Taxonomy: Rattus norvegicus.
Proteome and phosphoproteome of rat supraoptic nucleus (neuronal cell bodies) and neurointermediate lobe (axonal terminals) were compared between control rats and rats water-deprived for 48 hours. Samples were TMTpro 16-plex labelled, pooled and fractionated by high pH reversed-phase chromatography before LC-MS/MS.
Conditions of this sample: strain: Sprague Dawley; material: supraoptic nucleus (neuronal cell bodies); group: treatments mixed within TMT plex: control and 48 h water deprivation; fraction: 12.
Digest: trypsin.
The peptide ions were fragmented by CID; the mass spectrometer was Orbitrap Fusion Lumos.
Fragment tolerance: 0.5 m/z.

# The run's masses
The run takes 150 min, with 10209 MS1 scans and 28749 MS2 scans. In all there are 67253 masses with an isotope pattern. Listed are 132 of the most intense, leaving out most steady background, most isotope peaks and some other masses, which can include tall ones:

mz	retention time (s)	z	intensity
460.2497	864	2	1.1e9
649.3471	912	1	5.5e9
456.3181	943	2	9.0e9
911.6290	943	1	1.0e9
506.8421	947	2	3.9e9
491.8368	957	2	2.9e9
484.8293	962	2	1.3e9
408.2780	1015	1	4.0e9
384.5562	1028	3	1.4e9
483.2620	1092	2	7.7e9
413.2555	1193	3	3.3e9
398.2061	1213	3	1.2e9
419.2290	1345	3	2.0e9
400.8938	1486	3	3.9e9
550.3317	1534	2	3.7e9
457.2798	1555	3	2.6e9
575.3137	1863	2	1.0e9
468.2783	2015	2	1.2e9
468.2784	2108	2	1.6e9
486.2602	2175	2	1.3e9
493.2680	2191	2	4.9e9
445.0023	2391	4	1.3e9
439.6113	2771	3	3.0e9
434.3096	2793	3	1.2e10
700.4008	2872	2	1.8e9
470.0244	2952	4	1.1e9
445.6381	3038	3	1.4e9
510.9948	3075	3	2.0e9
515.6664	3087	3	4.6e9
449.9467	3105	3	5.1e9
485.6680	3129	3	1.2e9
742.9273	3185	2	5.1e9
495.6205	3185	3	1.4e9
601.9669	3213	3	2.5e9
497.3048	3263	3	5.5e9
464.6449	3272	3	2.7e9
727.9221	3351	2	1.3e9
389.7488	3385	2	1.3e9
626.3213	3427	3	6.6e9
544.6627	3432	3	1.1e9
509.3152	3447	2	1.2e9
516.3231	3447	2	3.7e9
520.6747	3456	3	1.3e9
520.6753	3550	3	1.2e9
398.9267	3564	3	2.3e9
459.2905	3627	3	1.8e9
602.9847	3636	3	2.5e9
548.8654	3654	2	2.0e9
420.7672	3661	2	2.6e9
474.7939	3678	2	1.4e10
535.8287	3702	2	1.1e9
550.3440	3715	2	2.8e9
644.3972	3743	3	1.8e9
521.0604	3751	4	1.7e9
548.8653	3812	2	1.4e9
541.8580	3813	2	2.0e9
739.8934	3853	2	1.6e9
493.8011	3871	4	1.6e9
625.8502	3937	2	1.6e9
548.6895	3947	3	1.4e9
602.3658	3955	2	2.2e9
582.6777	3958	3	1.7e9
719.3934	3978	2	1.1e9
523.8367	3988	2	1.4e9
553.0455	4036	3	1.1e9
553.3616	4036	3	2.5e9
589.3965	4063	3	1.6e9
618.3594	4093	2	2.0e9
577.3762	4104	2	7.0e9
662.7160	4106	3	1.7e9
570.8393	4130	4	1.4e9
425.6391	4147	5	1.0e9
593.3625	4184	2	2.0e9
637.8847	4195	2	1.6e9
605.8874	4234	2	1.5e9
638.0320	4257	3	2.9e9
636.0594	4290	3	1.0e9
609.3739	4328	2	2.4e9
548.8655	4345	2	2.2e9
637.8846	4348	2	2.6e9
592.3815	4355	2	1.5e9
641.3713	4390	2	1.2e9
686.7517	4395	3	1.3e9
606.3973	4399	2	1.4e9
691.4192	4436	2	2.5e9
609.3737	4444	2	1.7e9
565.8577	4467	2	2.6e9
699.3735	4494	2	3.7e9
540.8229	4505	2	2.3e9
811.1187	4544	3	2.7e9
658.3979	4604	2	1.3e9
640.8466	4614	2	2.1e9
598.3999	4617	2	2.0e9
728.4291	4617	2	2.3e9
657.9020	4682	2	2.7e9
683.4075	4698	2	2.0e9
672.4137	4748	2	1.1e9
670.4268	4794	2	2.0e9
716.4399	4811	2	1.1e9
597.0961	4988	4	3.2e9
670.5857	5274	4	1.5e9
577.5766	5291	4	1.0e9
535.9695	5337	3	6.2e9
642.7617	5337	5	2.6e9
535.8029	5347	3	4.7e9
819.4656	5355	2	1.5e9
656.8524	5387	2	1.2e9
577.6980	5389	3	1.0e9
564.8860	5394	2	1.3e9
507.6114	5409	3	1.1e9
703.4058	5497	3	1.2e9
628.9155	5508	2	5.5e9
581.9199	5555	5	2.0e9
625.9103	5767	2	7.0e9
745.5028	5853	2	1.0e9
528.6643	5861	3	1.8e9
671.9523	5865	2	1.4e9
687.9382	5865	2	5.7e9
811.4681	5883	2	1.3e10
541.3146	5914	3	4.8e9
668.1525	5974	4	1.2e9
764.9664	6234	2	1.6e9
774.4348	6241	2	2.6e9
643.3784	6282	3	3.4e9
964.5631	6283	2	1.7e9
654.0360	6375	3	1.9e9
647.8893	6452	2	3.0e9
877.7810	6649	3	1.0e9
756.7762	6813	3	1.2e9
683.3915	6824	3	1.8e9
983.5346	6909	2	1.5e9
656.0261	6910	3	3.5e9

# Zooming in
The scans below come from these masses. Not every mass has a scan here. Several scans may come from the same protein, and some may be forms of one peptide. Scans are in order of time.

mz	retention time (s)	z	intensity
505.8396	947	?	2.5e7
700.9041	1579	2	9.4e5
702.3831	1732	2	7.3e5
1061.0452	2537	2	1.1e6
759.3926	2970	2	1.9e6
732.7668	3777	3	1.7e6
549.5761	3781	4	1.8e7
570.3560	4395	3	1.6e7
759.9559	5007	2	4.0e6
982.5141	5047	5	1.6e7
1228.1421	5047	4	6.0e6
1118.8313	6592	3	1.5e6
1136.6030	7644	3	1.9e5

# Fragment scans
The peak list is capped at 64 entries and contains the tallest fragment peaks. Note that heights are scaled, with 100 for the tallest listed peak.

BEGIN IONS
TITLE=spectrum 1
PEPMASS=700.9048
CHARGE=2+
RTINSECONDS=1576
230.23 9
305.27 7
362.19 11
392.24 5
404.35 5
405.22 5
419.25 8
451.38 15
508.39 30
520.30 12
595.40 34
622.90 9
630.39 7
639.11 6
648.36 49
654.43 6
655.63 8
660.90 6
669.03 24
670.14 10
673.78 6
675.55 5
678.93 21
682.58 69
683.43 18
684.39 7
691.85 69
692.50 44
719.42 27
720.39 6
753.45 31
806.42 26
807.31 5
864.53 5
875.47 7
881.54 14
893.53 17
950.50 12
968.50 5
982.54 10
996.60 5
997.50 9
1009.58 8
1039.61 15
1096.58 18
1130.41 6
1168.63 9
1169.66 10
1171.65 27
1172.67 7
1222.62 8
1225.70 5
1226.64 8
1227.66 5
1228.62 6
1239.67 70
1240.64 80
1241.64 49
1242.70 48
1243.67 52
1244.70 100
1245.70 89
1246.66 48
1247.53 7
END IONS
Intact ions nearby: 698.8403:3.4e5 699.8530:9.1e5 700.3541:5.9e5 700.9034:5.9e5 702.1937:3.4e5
Leading candidate: (+304.21)-GGTQASSGK(+304.21) 0.99
Source protein: Zinc finger, DBF-type containing 2 (Zdbf2, D4A582)
Fragment matches: 451.38 -> y1; 508.39 -> y2; 595.40 -> y3; 682.58 -> y4; 753.45 -> y5; 881.54 -> y6; 982.54 -> y7; 1039.61 -> y8; 362.19 -> b1; 419.25 -> b2; 520.30 -> b3; 648.36 -> b4; 719.42 -> b5; 806.42 -> b6; 893.53 -> b7; 950.50 -> b8; 864.53 -> y6-NH3; 630.39 -> b4-H2O; 875.47 -> b7-H2O; 691.85 -> prec-H2O(2+); 683.43 -> y4 13C; 720.39 -> b5 13C; 807.31 -> b6 13C

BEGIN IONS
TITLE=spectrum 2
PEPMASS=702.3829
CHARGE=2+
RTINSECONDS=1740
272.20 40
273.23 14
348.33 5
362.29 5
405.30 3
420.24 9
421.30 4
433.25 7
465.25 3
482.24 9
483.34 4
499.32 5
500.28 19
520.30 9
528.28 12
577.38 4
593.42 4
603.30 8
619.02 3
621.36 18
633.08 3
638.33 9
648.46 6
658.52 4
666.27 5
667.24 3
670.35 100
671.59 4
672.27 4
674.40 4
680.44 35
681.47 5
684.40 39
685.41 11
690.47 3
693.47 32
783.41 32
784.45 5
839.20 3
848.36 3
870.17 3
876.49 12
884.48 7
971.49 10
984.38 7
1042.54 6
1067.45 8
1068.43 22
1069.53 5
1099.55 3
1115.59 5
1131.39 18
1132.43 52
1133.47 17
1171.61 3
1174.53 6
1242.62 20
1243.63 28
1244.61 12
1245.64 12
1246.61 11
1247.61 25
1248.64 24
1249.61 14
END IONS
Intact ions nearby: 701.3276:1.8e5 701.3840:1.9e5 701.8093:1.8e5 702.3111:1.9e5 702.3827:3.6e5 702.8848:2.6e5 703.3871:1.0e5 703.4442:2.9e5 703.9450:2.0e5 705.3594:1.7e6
Leading candidate: (+304.21)-GASTPGTPAAGGR 0.99
Source protein: Probable G-protein coupled receptor 149 (Gpr149, Q924Y8)
Fragment matches: 528.28 -> y6; 783.41 -> y9; 884.48 -> y10; 971.49 -> y11; 1042.54 -> y12; 362.29 -> b1; 433.25 -> b2; 520.30 -> b3; 621.36 -> b4; 876.49 -> b7; 1115.59 -> b10; 603.30 -> b4-H2O; 405.30 -> a2; 593.42 -> a4; 690.47 -> a5; 693.47 -> prec-H2O(2+); 784.45 -> y9 13C

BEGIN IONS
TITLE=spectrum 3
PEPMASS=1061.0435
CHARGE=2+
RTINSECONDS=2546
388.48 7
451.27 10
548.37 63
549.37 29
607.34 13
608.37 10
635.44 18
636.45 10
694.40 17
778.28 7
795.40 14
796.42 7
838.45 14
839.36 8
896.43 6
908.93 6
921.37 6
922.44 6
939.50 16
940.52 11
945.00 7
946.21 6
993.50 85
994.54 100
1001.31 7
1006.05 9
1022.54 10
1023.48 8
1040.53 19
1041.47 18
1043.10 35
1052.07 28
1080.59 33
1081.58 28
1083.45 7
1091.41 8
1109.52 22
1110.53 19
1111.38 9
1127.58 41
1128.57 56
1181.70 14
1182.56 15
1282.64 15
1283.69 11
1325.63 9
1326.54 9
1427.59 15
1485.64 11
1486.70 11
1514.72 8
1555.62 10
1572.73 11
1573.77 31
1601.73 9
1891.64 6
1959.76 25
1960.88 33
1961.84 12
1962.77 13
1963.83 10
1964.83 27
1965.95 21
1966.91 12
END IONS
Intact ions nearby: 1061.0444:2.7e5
Leading candidate: (+304.21)-GSASSGSTTSPTC(+57.02)SPK(+304.21) via the M+1 peak 0.99
Source protein: Sterile alpha motif domain-containing protein 14 (Samd14, Q5BJU3)
Fragment matches: 451.27 -> y1; 548.37 -> y2; 635.44 -> y3; 795.40 -> y4; 896.43 -> y5; 993.50 -> y6; 1080.59 -> y7; 1181.70 -> y8; 1282.64 -> y9; 607.34 -> b4; 694.40 -> b5; 838.45 -> b7; 939.50 -> b8; 1040.53 -> b9; 1127.58 -> b10; 1325.63 -> b12; 1485.64 -> b13; 1572.73 -> b14; 921.37 -> b8-H2O; 922.44 -> b8-NH3; 1022.54 -> b9-H2O; 1109.52 -> b10-H2O; 549.37 -> y2 13C; 636.45 -> y3 13C; 796.42 -> y4 13C; 839.36 -> b7 13C; 940.52 -> b8 13C; 1023.48 -> b9-H2O 13C; 1081.58 -> y7 13C; 1110.53 -> b10-H2O 13C; 1283.69 -> y9 13C; 1326.54 -> b12 13C; 1486.70 -> b13 13C

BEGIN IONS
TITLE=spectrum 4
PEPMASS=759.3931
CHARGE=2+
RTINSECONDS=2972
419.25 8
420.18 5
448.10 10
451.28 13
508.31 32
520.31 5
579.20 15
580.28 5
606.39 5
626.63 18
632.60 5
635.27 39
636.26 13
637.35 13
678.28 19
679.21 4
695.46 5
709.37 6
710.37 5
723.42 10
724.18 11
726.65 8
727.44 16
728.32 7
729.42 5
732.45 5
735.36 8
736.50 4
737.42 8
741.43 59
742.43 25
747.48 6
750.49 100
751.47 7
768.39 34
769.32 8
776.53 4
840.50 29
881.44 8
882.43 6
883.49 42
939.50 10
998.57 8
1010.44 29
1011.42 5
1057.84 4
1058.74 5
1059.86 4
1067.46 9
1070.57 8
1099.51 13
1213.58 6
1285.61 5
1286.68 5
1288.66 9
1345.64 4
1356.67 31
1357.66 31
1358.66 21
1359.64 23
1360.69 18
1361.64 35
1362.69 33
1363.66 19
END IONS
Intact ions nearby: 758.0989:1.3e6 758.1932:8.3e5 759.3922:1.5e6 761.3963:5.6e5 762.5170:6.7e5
Leading candidate: (+304.21)-NTDDMEGK(+304.21) 0.99
Source protein: Zinc finger, DBF-type containing 2 (Zdbf2, D4A582)
Fragment matches: 451.28 -> y1; 508.31 -> y2; 637.35 -> y3; 768.39 -> y4; 883.49 -> y5; 998.57 -> y6; 1099.51 -> y7; 419.25 -> b1; 520.31 -> b2; 635.27 -> b3; 881.44 -> b5; 1010.44 -> b6; 1067.46 -> b7; 732.45 -> b4-H2O; 750.49 -> prec-H2O(2+); 636.26 -> b3 13C; 769.32 -> y4 13C; 882.43 -> b5 13C; 1011.42 -> b6 13C

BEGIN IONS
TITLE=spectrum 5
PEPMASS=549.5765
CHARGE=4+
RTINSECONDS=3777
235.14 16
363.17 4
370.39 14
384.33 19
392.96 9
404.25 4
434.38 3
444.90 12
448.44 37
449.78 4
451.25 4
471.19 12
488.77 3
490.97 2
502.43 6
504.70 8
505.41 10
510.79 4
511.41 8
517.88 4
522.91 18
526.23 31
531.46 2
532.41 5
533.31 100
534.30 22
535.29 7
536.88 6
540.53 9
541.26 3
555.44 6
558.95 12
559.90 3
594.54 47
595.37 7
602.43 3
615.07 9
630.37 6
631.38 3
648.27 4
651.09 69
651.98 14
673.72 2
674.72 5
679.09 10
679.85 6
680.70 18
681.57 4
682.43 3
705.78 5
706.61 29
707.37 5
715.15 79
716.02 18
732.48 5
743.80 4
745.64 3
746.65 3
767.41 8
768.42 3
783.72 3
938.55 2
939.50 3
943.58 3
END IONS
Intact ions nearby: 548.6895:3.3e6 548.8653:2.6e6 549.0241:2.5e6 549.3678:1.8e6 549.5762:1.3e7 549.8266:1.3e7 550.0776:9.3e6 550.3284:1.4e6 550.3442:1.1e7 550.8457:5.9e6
Leading candidate: (+304.21)-VEPHQLAIDRPSPK(+304.21) 0.99
Source protein: Alpha-tubulin N-acetyltransferase 1 (Atat1, Q6MG11)
Fragment matches: 451.25 -> y1; 444.90 -> y5(2+); 558.95 -> y7(2+); 594.54 -> y8(2+); 651.09 -> y9(2+); 715.15 -> y10(2+); 522.91 -> y11(3+); 404.25 -> b1; 533.31 -> b2; 630.37 -> b3; 767.41 -> b4; 384.33 -> b4(2+); 448.44 -> b5(2+); 540.53 -> b7(2+); 602.43 -> a3; 534.30 -> b2 13C; 631.38 -> b3 13C; 768.42 -> b4 13C

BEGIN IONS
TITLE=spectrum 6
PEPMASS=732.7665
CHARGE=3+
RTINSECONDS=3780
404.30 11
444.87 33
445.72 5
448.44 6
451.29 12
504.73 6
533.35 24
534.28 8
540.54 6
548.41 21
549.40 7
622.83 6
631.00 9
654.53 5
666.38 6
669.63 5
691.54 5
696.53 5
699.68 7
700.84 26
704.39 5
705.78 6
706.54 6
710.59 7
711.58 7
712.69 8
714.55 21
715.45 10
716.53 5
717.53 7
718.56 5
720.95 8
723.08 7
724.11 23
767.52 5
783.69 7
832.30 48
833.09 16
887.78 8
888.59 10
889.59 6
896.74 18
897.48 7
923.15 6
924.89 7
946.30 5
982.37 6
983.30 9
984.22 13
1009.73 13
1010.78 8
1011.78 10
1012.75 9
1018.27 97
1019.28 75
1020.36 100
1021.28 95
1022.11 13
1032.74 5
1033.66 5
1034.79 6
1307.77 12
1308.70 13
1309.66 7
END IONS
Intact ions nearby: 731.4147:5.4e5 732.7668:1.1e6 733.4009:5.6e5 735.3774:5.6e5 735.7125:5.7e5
Leading candidate: (+304.21)-VEPHQLAIDRPSPK(+304.21) via the M+1 peak 0.99
Source protein: Alpha-tubulin N-acetyltransferase 1 (Atat1, Q6MG11)
Fragment matches: 451.29 -> y1; 548.41 -> y2; 888.59 -> y5; 444.87 -> y5(2+); 783.69 -> y11(2+); 832.30 -> y12(2+); 896.74 -> y13(2+); 404.30 -> b1; 533.35 -> b2; 767.52 -> b4; 448.44 -> b5(2+); 540.54 -> b7(2+); 1307.77 -> b9; 654.53 -> b9(2+); 534.28 -> b2 13C; 549.40 -> y2 13C; 889.59 -> y5 13C

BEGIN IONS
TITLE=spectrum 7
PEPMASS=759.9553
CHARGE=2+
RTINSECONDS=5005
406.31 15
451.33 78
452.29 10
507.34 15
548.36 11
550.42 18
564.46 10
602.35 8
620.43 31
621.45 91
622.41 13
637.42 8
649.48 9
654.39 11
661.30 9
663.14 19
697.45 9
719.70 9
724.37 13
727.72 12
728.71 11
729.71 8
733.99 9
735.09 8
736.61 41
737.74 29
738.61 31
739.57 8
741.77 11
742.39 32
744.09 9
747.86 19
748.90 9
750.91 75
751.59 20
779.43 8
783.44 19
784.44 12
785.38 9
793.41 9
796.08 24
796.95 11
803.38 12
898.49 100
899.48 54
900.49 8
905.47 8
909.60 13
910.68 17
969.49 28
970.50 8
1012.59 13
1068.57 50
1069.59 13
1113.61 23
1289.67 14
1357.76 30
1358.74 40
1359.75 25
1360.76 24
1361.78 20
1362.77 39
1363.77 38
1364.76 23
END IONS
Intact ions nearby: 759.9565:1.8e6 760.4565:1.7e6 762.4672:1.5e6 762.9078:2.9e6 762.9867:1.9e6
Leading candidate: (+304.21)-TTLYDAVK(+304.21) 0.99
Source protein: Phosphatidylinositol 3-kinase regulatory subunit beta (Pik3r2, Q63788)
Fragment matches: 451.33 -> y1; 550.42 -> y2; 621.45 -> y3; 736.61 -> y4; 899.48 -> y5; 1012.59 -> y6; 1113.61 -> y7; 406.31 -> b1; 507.34 -> b2; 620.43 -> b3; 783.44 -> b4; 898.49 -> b5; 969.49 -> b6; 1068.57 -> b7; 602.35 -> b3-H2O; 750.91 -> prec-H2O(2+); 452.29 -> y1 13C; 622.41 -> y3 13C; 784.44 -> b4 13C; 900.49 -> y5 13C; 970.50 -> b6 13C; 1069.59 -> b7 13C

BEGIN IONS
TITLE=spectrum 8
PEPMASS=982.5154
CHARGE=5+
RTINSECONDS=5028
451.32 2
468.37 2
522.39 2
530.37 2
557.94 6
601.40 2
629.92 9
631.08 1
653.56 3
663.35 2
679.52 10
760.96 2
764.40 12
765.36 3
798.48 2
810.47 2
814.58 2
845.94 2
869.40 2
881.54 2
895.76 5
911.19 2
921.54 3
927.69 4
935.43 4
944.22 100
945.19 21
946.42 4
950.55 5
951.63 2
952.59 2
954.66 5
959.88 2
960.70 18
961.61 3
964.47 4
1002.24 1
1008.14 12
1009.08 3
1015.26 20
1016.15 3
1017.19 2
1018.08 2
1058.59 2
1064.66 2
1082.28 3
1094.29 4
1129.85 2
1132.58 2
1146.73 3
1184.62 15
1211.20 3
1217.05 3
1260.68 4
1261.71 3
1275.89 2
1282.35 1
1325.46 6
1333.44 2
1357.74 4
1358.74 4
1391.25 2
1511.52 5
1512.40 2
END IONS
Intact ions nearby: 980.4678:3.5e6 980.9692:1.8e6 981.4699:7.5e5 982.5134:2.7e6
Leading candidate: (+304.21)-ETQTPVTAQPK(+304.21)EDEEEEDDVAAPK(+304.21)PPVEPEEEK(+304.21) via the M+1 peak 0.95
Source protein: Isoform 2B of Cytoplasmic dynein 1 intermediate chain 2 (Dync1i2, Q62871-2) (or a close relative)
Fragment matches: 451.32 -> y1; 935.43 -> y5; 944.22 -> y11(2+); 1015.26 -> y13(2+); 663.35 -> b3; 764.40 -> b4; 1132.58 -> b8; 1082.28 -> b14(2+); 1275.89 -> b17(2+); 679.52 -> y9(2+) or b10(2+); 1184.62 -> y23(3+) or b24(3+); 765.36 -> b4 13C

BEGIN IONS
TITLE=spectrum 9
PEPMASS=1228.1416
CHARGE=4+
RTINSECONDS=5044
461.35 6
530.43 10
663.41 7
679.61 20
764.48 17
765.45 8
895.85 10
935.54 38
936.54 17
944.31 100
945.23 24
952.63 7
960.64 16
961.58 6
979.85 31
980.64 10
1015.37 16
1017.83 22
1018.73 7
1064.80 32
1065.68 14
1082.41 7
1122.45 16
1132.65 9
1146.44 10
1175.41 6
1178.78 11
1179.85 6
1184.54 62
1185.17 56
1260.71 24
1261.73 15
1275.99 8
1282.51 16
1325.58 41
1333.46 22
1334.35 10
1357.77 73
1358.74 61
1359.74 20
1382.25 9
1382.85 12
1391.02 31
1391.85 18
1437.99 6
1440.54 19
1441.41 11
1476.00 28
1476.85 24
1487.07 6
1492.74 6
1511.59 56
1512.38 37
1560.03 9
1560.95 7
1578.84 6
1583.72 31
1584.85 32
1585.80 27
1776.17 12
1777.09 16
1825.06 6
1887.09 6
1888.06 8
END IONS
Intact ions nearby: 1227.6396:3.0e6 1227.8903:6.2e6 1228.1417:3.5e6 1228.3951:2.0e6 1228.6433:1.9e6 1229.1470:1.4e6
Leading candidate: (+304.21)-ETQTPVTAQPK(+304.21)EDEEEEDDVAAPK(+304.21)PPVEPEEEK(+304.21) via the M+2 peak 0.70; (+304.21)-ETQTPVTAQ(+0.98)PK(+304.21)EDEEEEDDVAAPK(+304.21)PPVEPEEEK(+304.21) via the M+1 peak 0.20; (+304.21)-ETQ(+0.98)TPVTAQPK(+304.21)EDEEEEDDVAAPK(+304.21)PPVEPEEEK(+304.21) via the M+1 peak 0.05
The 1 Da shift has two readings: isotope or deamidation.
Source protein: Isoform 2B of Cytoplasmic dynein 1 intermediate chain 2 (Dync1i2, Q62871-2) (or a close relative)
Fragment matches, taking the likeliest candidate: 935.54 -> y5; 1887.09 -> y11; 944.31 -> y11(2+); 979.85 -> y12(2+); 1015.37 -> y13(2+); 1064.80 -> y14(2+); 1122.45 -> y15(2+); 1437.99 -> y20(2+); 663.41 -> b3; 764.48 -> b4; 960.64 -> b6; 1132.65 -> b8; 1017.83 -> b13(2+); 1082.41 -> b14(2+); 1333.46 -> b18(2+); 1391.02 -> b19(2+); 1440.54 -> b20(2+); 1476.00 -> b21(2+); 1511.59 -> b22(2+); 679.61 -> y9(2+) or b10(2+); 895.85 -> b11(2+) or y10(2+); 1184.54 -> y23(3+) or b24(3+); 1260.71 -> y8 or b9; 1357.77 -> y9 or b10; 1560.03 -> y22(2+) or b23(2+); 1776.17 -> y23(2+) or b24(2+); 765.45 -> b4 13C; 936.54 -> y5 13C; 961.58 -> b6 13C; 1888.06 -> y11 13C

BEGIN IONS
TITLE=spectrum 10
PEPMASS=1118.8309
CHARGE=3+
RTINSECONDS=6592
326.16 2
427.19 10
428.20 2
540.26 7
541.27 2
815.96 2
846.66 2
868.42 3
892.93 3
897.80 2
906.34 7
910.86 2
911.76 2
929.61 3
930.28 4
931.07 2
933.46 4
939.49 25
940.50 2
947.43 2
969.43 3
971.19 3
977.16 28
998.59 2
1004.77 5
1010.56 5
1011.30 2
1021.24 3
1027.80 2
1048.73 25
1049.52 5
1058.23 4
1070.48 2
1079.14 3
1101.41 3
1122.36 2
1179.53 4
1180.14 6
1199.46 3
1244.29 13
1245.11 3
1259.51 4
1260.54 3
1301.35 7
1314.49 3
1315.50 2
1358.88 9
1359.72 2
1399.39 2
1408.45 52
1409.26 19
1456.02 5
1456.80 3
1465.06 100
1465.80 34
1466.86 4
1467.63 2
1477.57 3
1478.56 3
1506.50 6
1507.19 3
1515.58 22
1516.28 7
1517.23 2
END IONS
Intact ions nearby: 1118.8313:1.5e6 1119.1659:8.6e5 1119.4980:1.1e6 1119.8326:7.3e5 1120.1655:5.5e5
Leading candidate: (+304.21)-TC(+57.02)NC(+57.02)ETEDYGEK(+304.21)FDENDVITC(+57.02)F 0.99
Source protein: Heterogeneous nuclear ribonucleoprotein U (Hnrnpu, Q6IMY8)
Fragment matches: 326.16 -> y2; 427.19 -> y3; 540.26 -> y4; 868.42 -> y7; 1259.51 -> y10; 939.49 -> y13(2+); 1021.24 -> y14(2+); 969.43 -> b5; 1070.48 -> b6; 1199.46 -> b7; 1314.49 -> b8; 1477.57 -> b9; 1048.73 -> b12(2+); 1179.53 -> b14(2+); 1244.29 -> b15(2+); 1301.35 -> b16(2+); 1358.88 -> b17(2+); 1408.45 -> b18(2+); 1465.06 -> b19(2+); 1515.58 -> b20(2+); 428.20 -> y3 13C; 541.27 -> y4 13C; 1260.54 -> y10 13C; 1315.50 -> b8 13C; 1478.56 -> b9 13C

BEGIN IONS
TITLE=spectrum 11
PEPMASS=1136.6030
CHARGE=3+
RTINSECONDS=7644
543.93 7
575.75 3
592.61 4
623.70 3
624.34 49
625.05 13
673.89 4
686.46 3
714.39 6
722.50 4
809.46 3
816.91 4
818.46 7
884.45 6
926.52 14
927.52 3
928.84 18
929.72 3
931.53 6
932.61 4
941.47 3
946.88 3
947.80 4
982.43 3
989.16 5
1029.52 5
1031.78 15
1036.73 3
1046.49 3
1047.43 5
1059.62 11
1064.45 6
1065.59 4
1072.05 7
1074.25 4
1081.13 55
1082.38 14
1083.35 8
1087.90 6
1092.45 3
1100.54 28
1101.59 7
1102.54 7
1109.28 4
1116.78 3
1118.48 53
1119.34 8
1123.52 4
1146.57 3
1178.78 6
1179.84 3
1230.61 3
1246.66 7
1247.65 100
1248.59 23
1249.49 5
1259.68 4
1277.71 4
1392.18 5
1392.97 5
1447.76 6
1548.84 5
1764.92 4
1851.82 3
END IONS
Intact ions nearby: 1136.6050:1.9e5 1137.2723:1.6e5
Leading candidate: (+304.21)-EAEALLQSMGLTTDSPIVPPPM(+15.99)SPSSK(+304.21) 0.99
Source protein: Isoform 2B of Cytoplasmic dynein 1 intermediate chain 2 (Dync1i2, Q62871-2) (or a close relative)
Fragment matches: 722.50 -> y4; 809.46 -> y5; 575.75 -> y8(2+); 1247.65 -> y9; 624.34 -> y9(2+); 673.89 -> y10(2+); 818.46 -> b5; 931.53 -> b6; 1059.62 -> b7; 1146.57 -> b8; 1277.71 -> b9; 1447.76 -> b11; 1548.84 -> b12; 1764.92 -> b14; 1851.82 -> b15; 926.52 -> b15(2+); 1031.78 -> b17(2+); 1081.13 -> b18(2+); 1392.18 -> b24(2+); 1259.68 -> b9-H2O; 1072.05 -> b18-H2O(2+); 932.61 -> b6 13C; 1248.59 -> y9 13C

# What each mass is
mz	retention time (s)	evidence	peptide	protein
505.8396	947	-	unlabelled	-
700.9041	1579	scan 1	(+304.21)-GGTQASSGK(+304.21)	Zdbf2
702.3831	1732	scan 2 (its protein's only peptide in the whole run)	(+304.21)-GASTPGTPAAGGR	Gpr149 (rests on one peptide)
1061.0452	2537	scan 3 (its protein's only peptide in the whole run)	(+304.21)-GSASSGSTTSPTC(+57.02)SPK(+304.21) via the M+1 peak	Samd14 (rests on one peptide)
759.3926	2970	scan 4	(+304.21)-NTDDMEGK(+304.21)	Zdbf2
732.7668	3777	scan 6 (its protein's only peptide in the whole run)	(+304.21)-VEPHQLAIDRPSPK(+304.21) via the M+1 peak	Atat1 (rests on one peptide)
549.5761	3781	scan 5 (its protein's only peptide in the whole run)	(+304.21)-VEPHQLAIDRPSPK(+304.21)	Atat1 (rests on one peptide)
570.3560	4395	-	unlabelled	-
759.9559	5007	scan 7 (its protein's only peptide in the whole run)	(+304.21)-TTLYDAVK(+304.21)	Pik3r2 (rests on one peptide)
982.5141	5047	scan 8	(+304.21)-ETQTPVTAQPK(+304.21)EDEEEEDDVAAPK(+304.21)PPVEPEEEK(+304.21) via the M+1 peak	Dync1i2 (or a close relative)
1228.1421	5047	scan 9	(+304.21)-ETQTPVTAQPK(+304.21)EDEEEEDDVAAPK(+304.21)PPVEPEEEK(+304.21) via the M+2 peak (uncertain)	Dync1i2 (or a close relative)
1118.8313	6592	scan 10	(+304.21)-TC(+57.02)NC(+57.02)ETEDYGEK(+304.21)FDENDVITC(+57.02)F	Hnrnpu
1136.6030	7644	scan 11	(+304.21)-EAEALLQSMGLTTDSPIVPPPM(+15.99)SPSSK(+304.21)	Dync1i2 (or a close relative)

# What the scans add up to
- Scans 1 and 4: 2 peptides of Zinc finger, DBF-type containing 2 (Zdbf2, D4A582). These scans cover residues 1254-1261 and 1955-1963 of its 2376 residues.
- Scans 8, 9 and 11: 2 peptides of Isoform 2B of Cytoplasmic dynein 1 intermediate chain 2 (Dync1i2, Q62871-2). These scans cover residues 59-85 and 153-185 of its 632 residues. Each could also come from a close relative.